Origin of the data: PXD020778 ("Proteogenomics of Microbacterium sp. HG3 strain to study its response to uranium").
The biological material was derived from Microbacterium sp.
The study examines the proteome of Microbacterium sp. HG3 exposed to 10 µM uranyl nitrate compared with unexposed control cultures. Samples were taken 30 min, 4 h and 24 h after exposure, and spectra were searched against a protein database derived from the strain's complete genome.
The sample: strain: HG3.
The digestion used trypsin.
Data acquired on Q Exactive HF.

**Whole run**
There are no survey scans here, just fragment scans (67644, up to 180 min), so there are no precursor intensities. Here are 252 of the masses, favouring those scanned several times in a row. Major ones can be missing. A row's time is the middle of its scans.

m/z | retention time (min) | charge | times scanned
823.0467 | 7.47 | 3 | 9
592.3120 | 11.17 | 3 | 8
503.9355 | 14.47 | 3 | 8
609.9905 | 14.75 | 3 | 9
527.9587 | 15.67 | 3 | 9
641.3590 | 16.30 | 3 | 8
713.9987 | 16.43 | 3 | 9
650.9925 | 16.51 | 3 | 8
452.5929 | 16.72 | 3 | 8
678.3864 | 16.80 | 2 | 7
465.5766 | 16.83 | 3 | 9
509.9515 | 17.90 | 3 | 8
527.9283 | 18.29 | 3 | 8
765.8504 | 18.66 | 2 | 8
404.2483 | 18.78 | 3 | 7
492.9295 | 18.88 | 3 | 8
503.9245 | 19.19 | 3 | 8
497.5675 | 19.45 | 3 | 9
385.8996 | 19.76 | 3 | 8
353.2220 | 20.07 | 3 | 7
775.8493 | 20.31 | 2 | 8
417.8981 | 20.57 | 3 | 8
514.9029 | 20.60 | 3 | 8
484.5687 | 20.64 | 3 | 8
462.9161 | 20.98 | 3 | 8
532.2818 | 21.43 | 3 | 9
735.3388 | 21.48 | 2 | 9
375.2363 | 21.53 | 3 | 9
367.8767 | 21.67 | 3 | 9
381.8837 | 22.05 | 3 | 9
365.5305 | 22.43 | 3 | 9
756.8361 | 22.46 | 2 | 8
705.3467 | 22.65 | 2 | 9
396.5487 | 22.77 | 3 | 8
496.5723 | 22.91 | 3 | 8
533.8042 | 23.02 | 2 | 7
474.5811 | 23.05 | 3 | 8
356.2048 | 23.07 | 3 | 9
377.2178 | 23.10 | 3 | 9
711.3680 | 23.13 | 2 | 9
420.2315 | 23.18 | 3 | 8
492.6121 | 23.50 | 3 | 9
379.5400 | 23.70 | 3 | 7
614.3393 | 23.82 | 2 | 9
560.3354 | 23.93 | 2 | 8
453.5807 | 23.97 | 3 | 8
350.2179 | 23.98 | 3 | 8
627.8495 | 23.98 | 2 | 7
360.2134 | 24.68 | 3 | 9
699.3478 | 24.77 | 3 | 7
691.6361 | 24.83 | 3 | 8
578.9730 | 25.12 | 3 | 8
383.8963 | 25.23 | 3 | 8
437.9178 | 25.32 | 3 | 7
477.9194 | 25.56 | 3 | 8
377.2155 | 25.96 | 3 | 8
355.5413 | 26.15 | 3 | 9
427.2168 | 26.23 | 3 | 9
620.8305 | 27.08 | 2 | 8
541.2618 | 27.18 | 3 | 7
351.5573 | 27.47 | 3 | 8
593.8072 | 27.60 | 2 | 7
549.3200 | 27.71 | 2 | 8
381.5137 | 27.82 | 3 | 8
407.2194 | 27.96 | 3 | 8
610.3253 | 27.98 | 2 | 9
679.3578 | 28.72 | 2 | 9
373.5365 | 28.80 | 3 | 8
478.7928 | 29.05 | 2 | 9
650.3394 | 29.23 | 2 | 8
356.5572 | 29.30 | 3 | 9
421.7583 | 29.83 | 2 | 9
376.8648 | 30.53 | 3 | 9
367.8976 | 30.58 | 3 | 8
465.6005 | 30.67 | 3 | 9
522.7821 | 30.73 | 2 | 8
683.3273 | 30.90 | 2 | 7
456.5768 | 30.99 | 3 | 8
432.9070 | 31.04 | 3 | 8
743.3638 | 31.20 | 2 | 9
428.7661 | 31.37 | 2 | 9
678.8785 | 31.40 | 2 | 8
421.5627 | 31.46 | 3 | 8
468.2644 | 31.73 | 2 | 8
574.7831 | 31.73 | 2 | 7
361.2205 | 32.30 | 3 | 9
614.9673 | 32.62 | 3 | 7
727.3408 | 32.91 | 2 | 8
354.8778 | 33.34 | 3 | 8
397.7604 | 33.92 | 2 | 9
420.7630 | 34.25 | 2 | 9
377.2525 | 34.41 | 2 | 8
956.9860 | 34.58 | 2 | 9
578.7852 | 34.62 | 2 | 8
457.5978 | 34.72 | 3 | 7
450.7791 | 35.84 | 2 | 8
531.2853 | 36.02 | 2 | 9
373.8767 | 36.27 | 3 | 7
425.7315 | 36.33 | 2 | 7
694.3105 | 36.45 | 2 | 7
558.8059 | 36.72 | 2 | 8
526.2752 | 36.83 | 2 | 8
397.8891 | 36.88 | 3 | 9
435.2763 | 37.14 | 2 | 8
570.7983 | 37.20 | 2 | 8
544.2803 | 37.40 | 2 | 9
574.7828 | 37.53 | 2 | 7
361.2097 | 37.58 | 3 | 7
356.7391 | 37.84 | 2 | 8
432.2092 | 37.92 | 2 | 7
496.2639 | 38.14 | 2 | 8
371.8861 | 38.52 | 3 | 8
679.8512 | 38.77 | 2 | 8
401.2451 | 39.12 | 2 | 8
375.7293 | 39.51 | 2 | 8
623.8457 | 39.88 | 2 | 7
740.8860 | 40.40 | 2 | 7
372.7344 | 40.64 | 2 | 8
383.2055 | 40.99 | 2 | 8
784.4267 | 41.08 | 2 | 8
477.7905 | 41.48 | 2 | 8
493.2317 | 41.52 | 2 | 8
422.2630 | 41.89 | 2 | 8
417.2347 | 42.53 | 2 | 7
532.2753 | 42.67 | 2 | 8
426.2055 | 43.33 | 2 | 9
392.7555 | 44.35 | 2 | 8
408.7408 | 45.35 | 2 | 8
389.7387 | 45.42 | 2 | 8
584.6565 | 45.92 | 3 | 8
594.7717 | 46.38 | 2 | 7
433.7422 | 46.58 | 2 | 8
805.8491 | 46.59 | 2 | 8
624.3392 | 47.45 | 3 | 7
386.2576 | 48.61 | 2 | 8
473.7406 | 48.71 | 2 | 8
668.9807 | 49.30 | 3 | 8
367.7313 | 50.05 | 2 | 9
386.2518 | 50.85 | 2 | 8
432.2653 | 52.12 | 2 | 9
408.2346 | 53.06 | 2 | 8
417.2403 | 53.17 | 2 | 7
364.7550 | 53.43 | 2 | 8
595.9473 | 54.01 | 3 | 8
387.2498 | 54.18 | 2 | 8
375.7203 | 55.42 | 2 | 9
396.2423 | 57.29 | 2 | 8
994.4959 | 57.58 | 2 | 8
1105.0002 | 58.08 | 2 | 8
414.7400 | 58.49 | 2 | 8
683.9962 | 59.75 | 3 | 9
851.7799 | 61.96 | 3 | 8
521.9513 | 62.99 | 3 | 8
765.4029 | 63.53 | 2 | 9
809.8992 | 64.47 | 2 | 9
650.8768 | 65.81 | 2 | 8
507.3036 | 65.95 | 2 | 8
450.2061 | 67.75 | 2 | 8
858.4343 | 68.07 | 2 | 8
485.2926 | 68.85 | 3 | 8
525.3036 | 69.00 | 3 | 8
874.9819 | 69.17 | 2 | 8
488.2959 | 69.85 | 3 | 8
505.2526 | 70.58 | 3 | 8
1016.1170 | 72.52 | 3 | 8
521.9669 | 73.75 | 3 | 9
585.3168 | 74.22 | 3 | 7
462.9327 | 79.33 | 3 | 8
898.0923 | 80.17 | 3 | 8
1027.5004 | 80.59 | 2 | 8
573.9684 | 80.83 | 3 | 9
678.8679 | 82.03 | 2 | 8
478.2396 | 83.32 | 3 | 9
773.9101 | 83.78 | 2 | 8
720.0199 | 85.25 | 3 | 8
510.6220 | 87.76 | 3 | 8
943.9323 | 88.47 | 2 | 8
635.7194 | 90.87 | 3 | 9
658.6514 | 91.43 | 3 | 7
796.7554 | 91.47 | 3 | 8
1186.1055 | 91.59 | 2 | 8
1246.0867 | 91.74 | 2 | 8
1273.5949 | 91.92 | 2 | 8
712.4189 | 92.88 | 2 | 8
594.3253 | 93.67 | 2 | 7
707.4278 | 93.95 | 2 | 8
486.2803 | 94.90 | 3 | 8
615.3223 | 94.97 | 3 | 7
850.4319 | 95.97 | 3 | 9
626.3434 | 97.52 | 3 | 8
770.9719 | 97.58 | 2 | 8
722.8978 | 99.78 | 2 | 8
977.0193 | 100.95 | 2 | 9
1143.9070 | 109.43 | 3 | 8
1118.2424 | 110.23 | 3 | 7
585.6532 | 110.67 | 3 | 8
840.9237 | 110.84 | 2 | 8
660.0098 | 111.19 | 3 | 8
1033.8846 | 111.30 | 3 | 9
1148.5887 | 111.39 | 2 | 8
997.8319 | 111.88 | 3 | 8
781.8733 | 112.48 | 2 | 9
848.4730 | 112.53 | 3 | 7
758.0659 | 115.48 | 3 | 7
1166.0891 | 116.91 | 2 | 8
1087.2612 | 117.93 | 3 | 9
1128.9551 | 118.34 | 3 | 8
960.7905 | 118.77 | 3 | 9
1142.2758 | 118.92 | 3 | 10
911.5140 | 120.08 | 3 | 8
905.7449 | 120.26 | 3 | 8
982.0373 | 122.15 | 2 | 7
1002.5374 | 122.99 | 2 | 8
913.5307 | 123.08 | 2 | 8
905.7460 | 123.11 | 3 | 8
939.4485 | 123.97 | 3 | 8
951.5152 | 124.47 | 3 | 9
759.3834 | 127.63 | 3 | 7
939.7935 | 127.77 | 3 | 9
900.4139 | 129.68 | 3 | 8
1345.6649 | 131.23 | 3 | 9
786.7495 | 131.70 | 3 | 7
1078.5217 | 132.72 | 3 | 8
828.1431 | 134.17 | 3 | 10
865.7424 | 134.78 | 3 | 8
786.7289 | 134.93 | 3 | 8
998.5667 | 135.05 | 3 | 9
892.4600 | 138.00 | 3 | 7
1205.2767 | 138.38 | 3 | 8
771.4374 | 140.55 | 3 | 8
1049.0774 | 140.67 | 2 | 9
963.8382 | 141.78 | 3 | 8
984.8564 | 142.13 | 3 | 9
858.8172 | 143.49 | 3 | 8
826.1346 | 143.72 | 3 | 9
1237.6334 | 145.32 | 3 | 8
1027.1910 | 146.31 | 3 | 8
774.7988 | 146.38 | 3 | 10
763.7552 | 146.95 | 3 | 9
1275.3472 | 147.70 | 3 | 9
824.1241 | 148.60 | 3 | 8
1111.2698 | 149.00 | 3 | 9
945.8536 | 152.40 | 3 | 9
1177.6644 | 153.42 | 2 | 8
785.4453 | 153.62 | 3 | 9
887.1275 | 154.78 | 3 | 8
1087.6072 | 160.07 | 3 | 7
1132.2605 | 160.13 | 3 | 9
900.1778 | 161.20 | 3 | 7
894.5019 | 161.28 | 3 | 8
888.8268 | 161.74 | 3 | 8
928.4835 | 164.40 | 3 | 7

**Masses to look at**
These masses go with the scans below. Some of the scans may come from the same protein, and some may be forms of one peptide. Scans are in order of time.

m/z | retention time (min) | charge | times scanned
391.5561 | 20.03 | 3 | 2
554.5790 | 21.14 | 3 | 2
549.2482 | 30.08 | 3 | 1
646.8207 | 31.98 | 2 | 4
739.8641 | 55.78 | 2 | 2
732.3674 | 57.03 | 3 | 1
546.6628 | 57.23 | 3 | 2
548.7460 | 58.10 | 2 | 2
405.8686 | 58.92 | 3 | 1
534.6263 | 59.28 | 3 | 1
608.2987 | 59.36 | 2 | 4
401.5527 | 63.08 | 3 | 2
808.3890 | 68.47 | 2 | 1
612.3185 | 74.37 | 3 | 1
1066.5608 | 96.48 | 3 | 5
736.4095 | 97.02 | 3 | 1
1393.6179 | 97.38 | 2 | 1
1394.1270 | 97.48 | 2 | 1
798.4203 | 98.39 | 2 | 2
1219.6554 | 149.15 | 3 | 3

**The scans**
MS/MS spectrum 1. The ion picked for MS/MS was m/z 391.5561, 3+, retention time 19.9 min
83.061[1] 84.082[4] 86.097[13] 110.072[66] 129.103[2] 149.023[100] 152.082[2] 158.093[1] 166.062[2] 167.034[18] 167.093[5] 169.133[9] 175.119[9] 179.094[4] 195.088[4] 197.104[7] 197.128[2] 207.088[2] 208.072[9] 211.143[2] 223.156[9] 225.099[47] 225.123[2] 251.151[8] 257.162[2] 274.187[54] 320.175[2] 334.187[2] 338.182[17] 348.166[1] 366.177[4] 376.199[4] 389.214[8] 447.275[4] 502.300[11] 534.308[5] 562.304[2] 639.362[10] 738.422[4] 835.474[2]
Peptide call: SHIPVHLDVR - confident, 99%
From: Histidine kinase (NMQ05_00045, A0ACD4B612, Microbacterium maritypicum)
Assignments:
m/z 86.097: imm L/I
m/z 110.072: imm H
m/z 158.093: y1-17
m/z 169.133: internal PV-28
m/z 175.119: y1
m/z 197.104: a2
m/z 197.128: internal PV
m/z 207.088: b2-18
m/z 211.143: internal IP
m/z 223.156: internal HI-28
m/z 225.099: b2
m/z 251.151: internal HI
m/z 257.162: y2-17
m/z 274.187: y2
m/z 320.175: b3-18
m/z 334.187: internal PVH
m/z 338.182: b3
m/z 366.177: internal HLD
m/z 389.214: y3
m/z 447.275: internal HIPV
m/z 502.300: y4
m/z 534.308: b5
m/z 639.362: y5
m/z 738.422: y6
m/z 835.474: y7

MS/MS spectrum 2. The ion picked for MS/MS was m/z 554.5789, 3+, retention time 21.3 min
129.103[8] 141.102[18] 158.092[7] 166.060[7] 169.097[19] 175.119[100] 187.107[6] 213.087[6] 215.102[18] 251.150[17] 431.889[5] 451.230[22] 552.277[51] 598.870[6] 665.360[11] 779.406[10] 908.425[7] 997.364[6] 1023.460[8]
Peptide call: APM[+15.9949]GEHDENITFER - confident, 99%
From: Phosphoribosylaminoimidazolesuccinocarboxamide synthase (NMQ05_01945, A0ACD4B7I9, Microbacterium maritypicum)
Assignments:
m/z 141.102: a2
m/z 158.092: y1-17
m/z 169.097: b2
m/z 175.119: y1
m/z 451.230: y3
m/z 552.277: y4
m/z 665.360: y5
m/z 779.406: y6
m/z 997.364: b9

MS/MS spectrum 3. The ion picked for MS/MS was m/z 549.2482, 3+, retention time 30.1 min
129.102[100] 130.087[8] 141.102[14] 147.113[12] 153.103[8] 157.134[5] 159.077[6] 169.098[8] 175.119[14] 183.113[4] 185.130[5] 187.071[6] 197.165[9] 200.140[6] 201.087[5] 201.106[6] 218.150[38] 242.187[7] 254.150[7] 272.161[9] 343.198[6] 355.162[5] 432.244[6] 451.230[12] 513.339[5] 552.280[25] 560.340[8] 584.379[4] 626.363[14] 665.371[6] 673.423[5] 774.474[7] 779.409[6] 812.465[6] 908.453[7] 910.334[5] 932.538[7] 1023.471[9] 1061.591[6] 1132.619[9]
Against scan 2, this peptide measures about 15.99 Da lighter. Recurring here: that scan's b2, y1, y3, y4, y5 and y6.
Peptide call: APMGEHDENITFER - confident, 99%
From: Phosphoribosylaminoimidazolesuccinocarboxamide synthase (NMQ05_01945, A0ACD4B7I9, Microbacterium maritypicum)
Assignments:
m/z 141.102: a2
m/z 169.098: b2
m/z 175.119: y1
m/z 451.230: y3
m/z 552.280: y4
m/z 665.371: y5
m/z 779.409: y6
m/z 908.453: y7
m/z 1023.471: y8
Probable co-eluting peptide: KLSAIAESATLKVDAK (3+, m/z 548.99): y1 147.113, y2 218.150, b2 242.187, y4 432.244, b5 513.339, y5 560.340, b6 584.379, y6 673.423, y7 774.474, y10 1061.591, y11 1132.619

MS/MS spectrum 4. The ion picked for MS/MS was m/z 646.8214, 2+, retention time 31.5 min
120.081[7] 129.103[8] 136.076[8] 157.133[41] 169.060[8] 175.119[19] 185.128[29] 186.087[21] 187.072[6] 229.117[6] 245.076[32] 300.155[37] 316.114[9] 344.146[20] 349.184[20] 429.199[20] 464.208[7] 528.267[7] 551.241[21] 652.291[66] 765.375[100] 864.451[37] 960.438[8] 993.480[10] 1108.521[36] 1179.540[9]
Peptide call: LADEVLTSDSSR - confident, 99%
From: Phosphoribosylaminoimidazolesuccinocarboxamide synthase (NMQ05_01945, A0ACD4B7I9, Microbacterium maritypicum)
Assignments:
m/z 157.133: a2
m/z 175.119: y1
m/z 185.128: b2
m/z 187.072: internal AD
m/z 229.117: internal EV
m/z 245.076: internal DE
m/z 300.155: b3
m/z 316.114: internal ADE
m/z 344.146: internal DEV
m/z 349.184: y3
m/z 429.199: b4
m/z 464.208: y4
m/z 528.267: b5
m/z 551.241: y5
m/z 652.291: y6
m/z 765.375: y7
m/z 864.451: y8
m/z 993.480: y9
m/z 1108.521: y10
m/z 1179.540: y11

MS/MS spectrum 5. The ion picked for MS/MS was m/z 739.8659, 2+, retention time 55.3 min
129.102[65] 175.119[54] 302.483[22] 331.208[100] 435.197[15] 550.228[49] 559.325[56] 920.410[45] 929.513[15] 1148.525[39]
Peptide call: RYDDALADLDGVR - fairly confident, 90%
Assignments:
m/z 175.119: y1
m/z 331.208: y3
m/z 435.197: b3
m/z 550.228: b4
m/z 559.325: y5
m/z 920.410: b8
m/z 929.513: y9
m/z 1148.525: b10

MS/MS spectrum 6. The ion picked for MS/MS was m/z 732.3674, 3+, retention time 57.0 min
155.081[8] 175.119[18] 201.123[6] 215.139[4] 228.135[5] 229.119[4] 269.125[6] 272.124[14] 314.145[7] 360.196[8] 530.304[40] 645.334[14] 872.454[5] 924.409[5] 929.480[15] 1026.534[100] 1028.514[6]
Peptide call: VEDNGIGGAQVQPGGGLDGIANR isolated at M+1 - leaning, 75%; alternatively VEDN[+0.9840]GIGGAQVQPGGGLDGIANR - doubtful, 10%
The extra dalton could be deamidation or an isotope peak.
From: Histidine kinase (NMQ05_00045, A0ACD4B612, Microbacterium maritypicum)
Assignments (first sequence):
m/z 155.081: internal PG
m/z 175.119: y1
m/z 201.123: a2
m/z 228.135: internal QV
m/z 229.119: b2
m/z 269.125: internal PGGG
m/z 314.145: internal GGAQ
m/z 360.196: y3
m/z 530.304: y5
m/z 645.334: y6
m/z 872.454: y9
m/z 924.409: b10-17
m/z 929.480: y10
m/z 1026.534: y11

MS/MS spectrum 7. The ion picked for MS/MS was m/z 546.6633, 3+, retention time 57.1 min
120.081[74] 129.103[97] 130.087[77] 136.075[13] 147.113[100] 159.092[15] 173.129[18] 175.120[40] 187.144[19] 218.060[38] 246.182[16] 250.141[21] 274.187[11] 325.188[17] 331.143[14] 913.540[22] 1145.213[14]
Peptide call: RRADLIPNLIETVK - leaning, 80%; alternatively RRADLLPNLIETVK - doubtful, 10%
Mass alone cannot separate the I and L versions.
From: LemA family protein (F6W70_05135, A0A4Y4B5M3, Microbacterium maritypicum)
Assignments (first sequence):
m/z 129.103: y1-18
m/z 130.087: y1-17
m/z 147.113: y1
m/z 246.182: y2
m/z 250.141: b4(2+)
m/z 325.188: internal IPN
m/z 913.540: y8

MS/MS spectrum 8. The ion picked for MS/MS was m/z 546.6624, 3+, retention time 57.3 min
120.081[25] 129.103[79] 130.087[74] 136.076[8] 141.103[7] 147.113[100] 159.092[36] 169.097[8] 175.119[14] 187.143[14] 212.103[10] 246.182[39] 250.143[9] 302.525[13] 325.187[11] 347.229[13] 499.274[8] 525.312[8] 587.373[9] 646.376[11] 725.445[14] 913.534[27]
Peptide call: RRADLIPNLIETVK - leaning, 80%; alternatively RRADLLPNLIETVK - doubtful, 10%
Mass alone cannot separate the I and L versions.
From: LemA family protein (F6W70_05135, A0A4Y4B5M3, Microbacterium maritypicum)
Assignments (first sequence):
m/z 129.103: y1-18
m/z 130.087: y1-17
m/z 147.113: y1
m/z 212.103: internal PN
m/z 246.182: y2
m/z 250.143: b4(2+)
m/z 325.187: internal IPN
m/z 347.229: y3
m/z 499.274: b4
m/z 525.312: b9(2+)
m/z 646.376: b11(2+)
m/z 725.445: b6
m/z 913.534: y8

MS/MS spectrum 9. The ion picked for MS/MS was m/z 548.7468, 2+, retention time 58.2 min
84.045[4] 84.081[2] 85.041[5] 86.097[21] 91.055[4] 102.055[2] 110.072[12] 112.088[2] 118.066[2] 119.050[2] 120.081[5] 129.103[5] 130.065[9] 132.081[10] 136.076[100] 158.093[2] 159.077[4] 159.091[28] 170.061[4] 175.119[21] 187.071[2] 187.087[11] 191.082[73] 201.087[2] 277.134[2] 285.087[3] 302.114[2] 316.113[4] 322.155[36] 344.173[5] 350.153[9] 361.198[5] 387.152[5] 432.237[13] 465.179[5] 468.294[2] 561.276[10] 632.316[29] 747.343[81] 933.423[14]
Peptide call: YWDAEAWR - confident, 99%
From: Phosphoribosylaminoimidazolesuccinocarboxamide synthase (NMQ05_01945, A0ACD4B7I9, Microbacterium maritypicum)
Assignments:
m/z 84.045: imm E-18
m/z 102.055: imm E
m/z 112.088: imm R-17
m/z 136.076: imm Y
m/z 158.093: y1-17
m/z 159.077: internal DA-28
m/z 159.091: imm W
m/z 175.119: y1
m/z 187.071: internal DA
m/z 201.087: internal AE
m/z 302.114: internal WD
m/z 316.113: internal DAE
m/z 322.155: a2
m/z 344.173: y2-17
m/z 350.153: b2
m/z 361.198: y2
m/z 387.152: internal DAEA
m/z 432.237: y3
m/z 465.179: b3
m/z 561.276: y4
m/z 632.316: y5
m/z 747.343: y6
m/z 933.423: y7

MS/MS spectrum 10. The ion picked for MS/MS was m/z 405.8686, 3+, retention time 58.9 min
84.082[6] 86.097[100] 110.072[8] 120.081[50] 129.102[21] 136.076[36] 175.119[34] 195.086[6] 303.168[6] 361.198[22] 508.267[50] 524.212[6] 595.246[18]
Peptide call: GHDVDALFWR - confident, 99%
Assignments:
m/z 86.097: imm L/I
m/z 110.072: imm H
m/z 120.081: imm F
m/z 175.119: y1
m/z 195.086: b2
m/z 361.198: y2
m/z 508.267: y3
m/z 524.212: b5
m/z 595.246: b6

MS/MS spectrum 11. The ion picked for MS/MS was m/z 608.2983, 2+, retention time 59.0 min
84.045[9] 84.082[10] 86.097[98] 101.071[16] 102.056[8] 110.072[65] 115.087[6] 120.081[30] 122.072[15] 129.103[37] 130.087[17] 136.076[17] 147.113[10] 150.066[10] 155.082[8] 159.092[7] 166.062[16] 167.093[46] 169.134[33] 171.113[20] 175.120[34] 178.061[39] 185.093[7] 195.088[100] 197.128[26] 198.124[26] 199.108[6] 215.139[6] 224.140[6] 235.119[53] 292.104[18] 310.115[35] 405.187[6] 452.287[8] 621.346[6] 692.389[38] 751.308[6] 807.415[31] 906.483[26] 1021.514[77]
Peptide call: GHDVDALFWR - confident, 99%
Assignments:
m/z 86.097: imm L/I
m/z 110.072: imm H
m/z 120.081: imm F
m/z 159.092: imm W
m/z 167.093: a2
m/z 175.120: y1
m/z 195.088: b2
m/z 292.104: b3-18
m/z 310.115: b3
m/z 621.346: y4
m/z 692.389: y5
m/z 807.415: y6
m/z 906.483: y7
m/z 1021.514: y8

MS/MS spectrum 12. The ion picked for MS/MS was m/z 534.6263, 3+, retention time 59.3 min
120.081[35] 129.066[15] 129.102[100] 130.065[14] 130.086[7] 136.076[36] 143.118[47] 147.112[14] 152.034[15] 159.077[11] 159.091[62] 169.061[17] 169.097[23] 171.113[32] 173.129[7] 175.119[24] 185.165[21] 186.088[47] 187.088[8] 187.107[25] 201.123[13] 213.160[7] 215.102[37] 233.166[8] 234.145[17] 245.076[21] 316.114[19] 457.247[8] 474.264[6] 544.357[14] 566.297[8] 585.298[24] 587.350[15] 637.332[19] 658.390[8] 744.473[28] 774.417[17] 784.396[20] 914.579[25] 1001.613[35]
Peptide call: VDEAWSGITVQLKR - fairly confident, 90%
From: LemA family protein (F6W70_05135, A0A4Y4B5M3, Microbacterium maritypicum)
Assignments:
m/z 159.091: imm W
m/z 175.119: y1
m/z 187.107: a2
m/z 215.102: b2
m/z 316.114: internal DEA
m/z 544.357: y4
m/z 744.473: y6
m/z 914.579: y8
m/z 1001.613: y9

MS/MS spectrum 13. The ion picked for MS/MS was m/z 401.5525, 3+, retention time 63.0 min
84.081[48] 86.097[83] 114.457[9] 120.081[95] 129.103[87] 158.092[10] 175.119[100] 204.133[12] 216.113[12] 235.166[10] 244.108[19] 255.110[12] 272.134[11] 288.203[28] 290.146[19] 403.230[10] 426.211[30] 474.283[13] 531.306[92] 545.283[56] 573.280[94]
Peptide call: DRPGFVGWLR - confident, 99%
From: Histidine kinase (NMQ05_00045, A0ACD4B612, Microbacterium maritypicum)
Assignments:
m/z 86.097: imm L/I
m/z 120.081: imm F
m/z 158.092: y1-17
m/z 175.119: y1
m/z 216.113: internal GW-28
m/z 244.108: internal GW
m/z 255.110: b2-17
m/z 272.134: b2
m/z 288.203: y2
m/z 426.211: b4
m/z 474.283: y3
m/z 531.306: y4
m/z 545.283: a5
m/z 573.280: b5

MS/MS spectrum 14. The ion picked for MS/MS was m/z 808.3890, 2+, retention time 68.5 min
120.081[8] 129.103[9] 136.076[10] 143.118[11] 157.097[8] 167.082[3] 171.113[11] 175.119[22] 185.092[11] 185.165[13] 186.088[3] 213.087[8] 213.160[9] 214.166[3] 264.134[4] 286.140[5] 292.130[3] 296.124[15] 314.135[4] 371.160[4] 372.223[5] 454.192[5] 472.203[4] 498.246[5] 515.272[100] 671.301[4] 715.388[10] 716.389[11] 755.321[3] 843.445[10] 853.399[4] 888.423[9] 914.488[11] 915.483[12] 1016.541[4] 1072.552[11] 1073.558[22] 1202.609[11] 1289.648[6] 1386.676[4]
Peptide call: [+42.0106]-STPSEGTAQSIPGWR - fairly confident, 90%
From: Phosphoribosylaminoimidazolesuccinocarboxamide synthase (NMQ05_01945, A0ACD4B7I9, Microbacterium maritypicum)
Assignments:
m/z 157.097: internal PS-28
m/z 167.082: internal PS-18
m/z 175.119: y1
m/z 185.092: internal PS
m/z 213.087: b2-18
m/z 286.140: internal TPS
m/z 296.124: internal PSE-18
m/z 314.135: internal PSE
m/z 472.203: internal PSEGT
m/z 498.246: y4-17
m/z 515.272: y4
m/z 715.388: y6
m/z 755.321: b8-18
m/z 843.445: y7
m/z 914.488: y8
m/z 1072.552: y10

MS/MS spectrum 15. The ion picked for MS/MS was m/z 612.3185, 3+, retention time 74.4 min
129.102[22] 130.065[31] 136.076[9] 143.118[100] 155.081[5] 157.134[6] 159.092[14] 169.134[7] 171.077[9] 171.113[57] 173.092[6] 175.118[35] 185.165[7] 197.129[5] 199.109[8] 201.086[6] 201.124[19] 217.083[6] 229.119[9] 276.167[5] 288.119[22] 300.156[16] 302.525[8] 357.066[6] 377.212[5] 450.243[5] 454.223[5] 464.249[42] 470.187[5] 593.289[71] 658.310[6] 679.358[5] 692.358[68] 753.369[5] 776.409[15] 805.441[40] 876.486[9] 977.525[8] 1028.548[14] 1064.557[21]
Peptide call: AVEASEALSTALVESTTR - confident, 99%
Assignments:
m/z 143.118: a2
m/z 155.081: internal TA-18
m/z 171.113: b2
m/z 173.092: internal TA
m/z 175.118: y1
m/z 201.086: internal EA
m/z 201.124: internal LS
m/z 217.083: internal SE
m/z 229.119: internal VE
m/z 276.167: y2
m/z 288.119: internal EAS
m/z 300.156: b3
m/z 377.212: y3
m/z 464.249: y4
m/z 593.289: y5
m/z 658.310: b7
m/z 692.358: y6
m/z 805.441: y7
m/z 876.486: y8
m/z 977.525: y9
m/z 1064.557: y10

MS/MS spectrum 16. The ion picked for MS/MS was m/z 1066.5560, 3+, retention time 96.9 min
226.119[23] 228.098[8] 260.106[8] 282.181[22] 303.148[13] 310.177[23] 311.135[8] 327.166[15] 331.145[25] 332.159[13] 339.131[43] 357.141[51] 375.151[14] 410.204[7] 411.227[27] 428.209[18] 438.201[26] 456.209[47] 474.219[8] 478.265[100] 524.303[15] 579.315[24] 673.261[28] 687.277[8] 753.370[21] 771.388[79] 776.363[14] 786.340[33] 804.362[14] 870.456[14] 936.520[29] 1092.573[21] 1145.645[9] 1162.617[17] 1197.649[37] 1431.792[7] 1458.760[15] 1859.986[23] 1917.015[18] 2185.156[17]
Peptide call: ESGTVC[+57.0215]GIPLPAGLQNGDRLPEPLFTPAYK - fairly confident, 90%
From: Phosphoribosylaminoimidazolesuccinocarboxamide synthase (NMQ05_01945, A0ACD4B7I9, Microbacterium maritypicum)
Assignments:
m/z 226.119: internal PAG
m/z 260.106: internal VC[+57.0215]
m/z 282.181: internal LPA
m/z 310.177: y2
m/z 331.145: internal C[+57.0215]GI
m/z 332.159: internal PAY
m/z 357.141: b4-18
m/z 375.151: b4
m/z 411.227: y7-18(2+)
m/z 456.209: b5-18
m/z 474.219: b5
m/z 478.265: y4
m/z 579.315: y5
m/z 673.261: b7-18
m/z 776.363: a8
m/z 786.340: b8-18
m/z 804.362: b8
m/z 936.520: y8
m/z 1092.573: y20(2+)
m/z 1162.617: y10
m/z 1197.649: y22(2+)
m/z 1431.792: y12

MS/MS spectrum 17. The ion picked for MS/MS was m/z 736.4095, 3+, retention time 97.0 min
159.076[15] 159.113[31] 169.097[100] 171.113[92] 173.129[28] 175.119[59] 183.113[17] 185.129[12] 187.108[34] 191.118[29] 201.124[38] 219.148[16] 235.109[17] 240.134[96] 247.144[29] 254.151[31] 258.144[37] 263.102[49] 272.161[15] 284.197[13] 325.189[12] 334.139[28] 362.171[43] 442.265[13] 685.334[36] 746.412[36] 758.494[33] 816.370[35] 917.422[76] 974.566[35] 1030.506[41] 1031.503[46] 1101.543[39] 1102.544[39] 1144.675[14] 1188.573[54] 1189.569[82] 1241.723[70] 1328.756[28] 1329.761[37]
Peptide call: VSAFDFVLSPGITDKGALLTR - fairly confident, 90%
From: Phosphoribosylaminoimidazolesuccinocarboxamide synthase (NMQ05_01945, A0ACD4B7I9, Microbacterium maritypicum)
Assignments:
m/z 159.113: a2
m/z 169.097: b2-18
m/z 175.119: y1
m/z 187.108: b2
m/z 240.134: b3-18
m/z 254.151: internal GIT-18
m/z 258.144: b3
m/z 272.161: internal GIT
m/z 334.139: internal AFD
m/z 362.171: internal DFV
m/z 758.494: y7
m/z 974.566: y9
m/z 1144.675: y11
m/z 1241.723: y12
m/z 1328.756: y13
m/z 1329.761: y13 isotope

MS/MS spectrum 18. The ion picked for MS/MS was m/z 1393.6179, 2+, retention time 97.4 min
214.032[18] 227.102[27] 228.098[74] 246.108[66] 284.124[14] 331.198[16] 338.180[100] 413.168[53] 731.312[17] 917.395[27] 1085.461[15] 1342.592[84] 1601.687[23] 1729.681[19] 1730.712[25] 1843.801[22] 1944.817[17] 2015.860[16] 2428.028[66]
Peptide call: no peptide assigned

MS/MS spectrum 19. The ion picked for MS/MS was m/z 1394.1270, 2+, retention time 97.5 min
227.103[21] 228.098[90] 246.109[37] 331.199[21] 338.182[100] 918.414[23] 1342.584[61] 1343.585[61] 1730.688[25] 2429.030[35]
Peptide call: SSAIPEGEATLEEEPQAEWFMDYR isolated at M+2 - tentative, 60%; alternatively another sequence or form - tentative, 40%
Assignments:
m/z 227.103: internal PE
m/z 228.098: b3-18
m/z 246.109: b3
m/z 338.182: y2
m/z 1342.584: y10
m/z 1343.585: y10 isotope

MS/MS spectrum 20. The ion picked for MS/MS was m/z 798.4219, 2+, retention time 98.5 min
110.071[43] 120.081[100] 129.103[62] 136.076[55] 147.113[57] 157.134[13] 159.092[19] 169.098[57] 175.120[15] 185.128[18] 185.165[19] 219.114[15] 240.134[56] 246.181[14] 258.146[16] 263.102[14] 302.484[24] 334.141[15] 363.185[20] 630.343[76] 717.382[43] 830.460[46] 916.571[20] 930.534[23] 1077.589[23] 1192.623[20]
Compared with scan 17, the neutral mass is about 611.38 Da lighter. Recurring here: scan 17's b3. Shifted by that mass: that scan's y7 to 147.113 (y1 here), y9 to 363.185 (y3 here), y12 to 630.343 (y6 here), y13 to 717.382 (y7 here).
Peptide call: VSAFDFVLSPGITDK - fairly confident, 90%
From: Phosphoribosylaminoimidazolesuccinocarboxamide synthase (NMQ05_01945, A0ACD4B7I9, Microbacterium maritypicum)
Assignments:
m/z 120.081: imm F
m/z 129.103: y1-18
m/z 147.113: y1
m/z 169.098: b2-18
m/z 219.114: internal AF
m/z 240.134: b3-18
m/z 258.146: b3
m/z 263.102: internal FD
m/z 334.141: internal AFD
m/z 363.185: y3
m/z 630.343: y6
m/z 717.382: y7
m/z 830.460: y8

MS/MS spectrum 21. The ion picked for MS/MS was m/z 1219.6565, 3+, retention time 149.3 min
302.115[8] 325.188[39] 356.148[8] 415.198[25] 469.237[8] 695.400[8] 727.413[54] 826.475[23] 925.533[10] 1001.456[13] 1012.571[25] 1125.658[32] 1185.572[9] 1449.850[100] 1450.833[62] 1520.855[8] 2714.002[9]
Peptide call: DWLLESGAELAPEELIIADAAPVQISVVPAAIAER - fairly confident, 90%
Assignments:
m/z 302.115: b2
m/z 325.188: internal PVQ
m/z 415.198: b3
m/z 727.413: y7
m/z 826.475: y8
m/z 925.533: y9
m/z 1001.456: b9
m/z 1012.571: y10
m/z 1125.658: y11
m/z 1185.572: b11
m/z 1449.850: y14
m/z 1520.855: y15

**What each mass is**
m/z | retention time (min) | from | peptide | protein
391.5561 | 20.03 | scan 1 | SHIPVHLDVR | Histidine kinase (A0ACD4B612)
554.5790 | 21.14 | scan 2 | APM[+15.9949]GEHDENITFER | Phosphoribosylaminoimidazolesuccinocarboxamide synthase (A0ACD4B7I9)
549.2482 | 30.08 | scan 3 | APMGEHDENITFER | Phosphoribosylaminoimidazolesuccinocarboxamide synthase (A0ACD4B7I9)
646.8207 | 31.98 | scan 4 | LADEVLTSDSSR | Phosphoribosylaminoimidazolesuccinocarboxamide synthase (A0ACD4B7I9)
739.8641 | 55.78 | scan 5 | RYDDALADLDGVR | -
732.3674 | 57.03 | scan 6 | VEDNGIGGAQVQPGGGLDGIANR isolated at M+1 (uncertain) | Histidine kinase (A0ACD4B612)
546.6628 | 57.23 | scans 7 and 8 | RRADLIPNLIETVK (I or L uncertain) | LemA family protein (A0A4Y4B5M3)
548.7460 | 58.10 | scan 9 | YWDAEAWR | Phosphoribosylaminoimidazolesuccinocarboxamide synthase (A0ACD4B7I9)
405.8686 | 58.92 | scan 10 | GHDVDALFWR | -
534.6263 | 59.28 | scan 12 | VDEAWSGITVQLKR | LemA family protein (A0A4Y4B5M3)
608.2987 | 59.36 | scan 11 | GHDVDALFWR | -
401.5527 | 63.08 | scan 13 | DRPGFVGWLR | Histidine kinase (A0ACD4B612)
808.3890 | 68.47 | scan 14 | [+42.0106]-STPSEGTAQSIPGWR | Phosphoribosylaminoimidazolesuccinocarboxamide synthase (A0ACD4B7I9)
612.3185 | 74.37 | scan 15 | AVEASEALSTALVESTTR | -
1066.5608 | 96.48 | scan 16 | ESGTVC[+57.0215]GIPLPAGLQNGDRLPEPLFTPAYK | Phosphoribosylaminoimidazolesuccinocarboxamide synthase (A0ACD4B7I9)
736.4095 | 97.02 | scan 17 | VSAFDFVLSPGITDKGALLTR | Phosphoribosylaminoimidazolesuccinocarboxamide synthase (A0ACD4B7I9)
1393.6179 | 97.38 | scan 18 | unknown | -
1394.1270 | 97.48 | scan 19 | SSAIPEGEATLEEEPQAEWFMDYR isolated at M+2 (uncertain) | -
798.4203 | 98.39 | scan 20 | VSAFDFVLSPGITDK | Phosphoribosylaminoimidazolesuccinocarboxamide synthase (A0ACD4B7I9)
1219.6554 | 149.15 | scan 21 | DWLLESGAELAPEELIIADAAPVQISVVPAAIAER | -

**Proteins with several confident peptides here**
- Scans 1, 6 and 13: 3 peptides of Histidine kinase (NMQ05_00045, A0ACD4B612, Microbacterium maritypicum). These scans cover residues 97-106, 314-323 and 372-394 of its 422 residues.
- Scans 2, 3, 4, 9, 14, 16, 17 and 20: 7 peptides of Phosphoribosylaminoimidazolesuccinocarboxamide synthase (NMQ05_01945, A0ACD4B7I9, Microbacterium maritypicum). These scans cover residues 2-16, 45-65, 123-166 and 218-237 of its 292 residues.
- Scans 7, 8 and 12: 2 peptides of LemA family protein (F6W70_05135, A0A4Y4B5M3, Microbacterium maritypicum). These scans cover residues 35-61 of its 188 residues.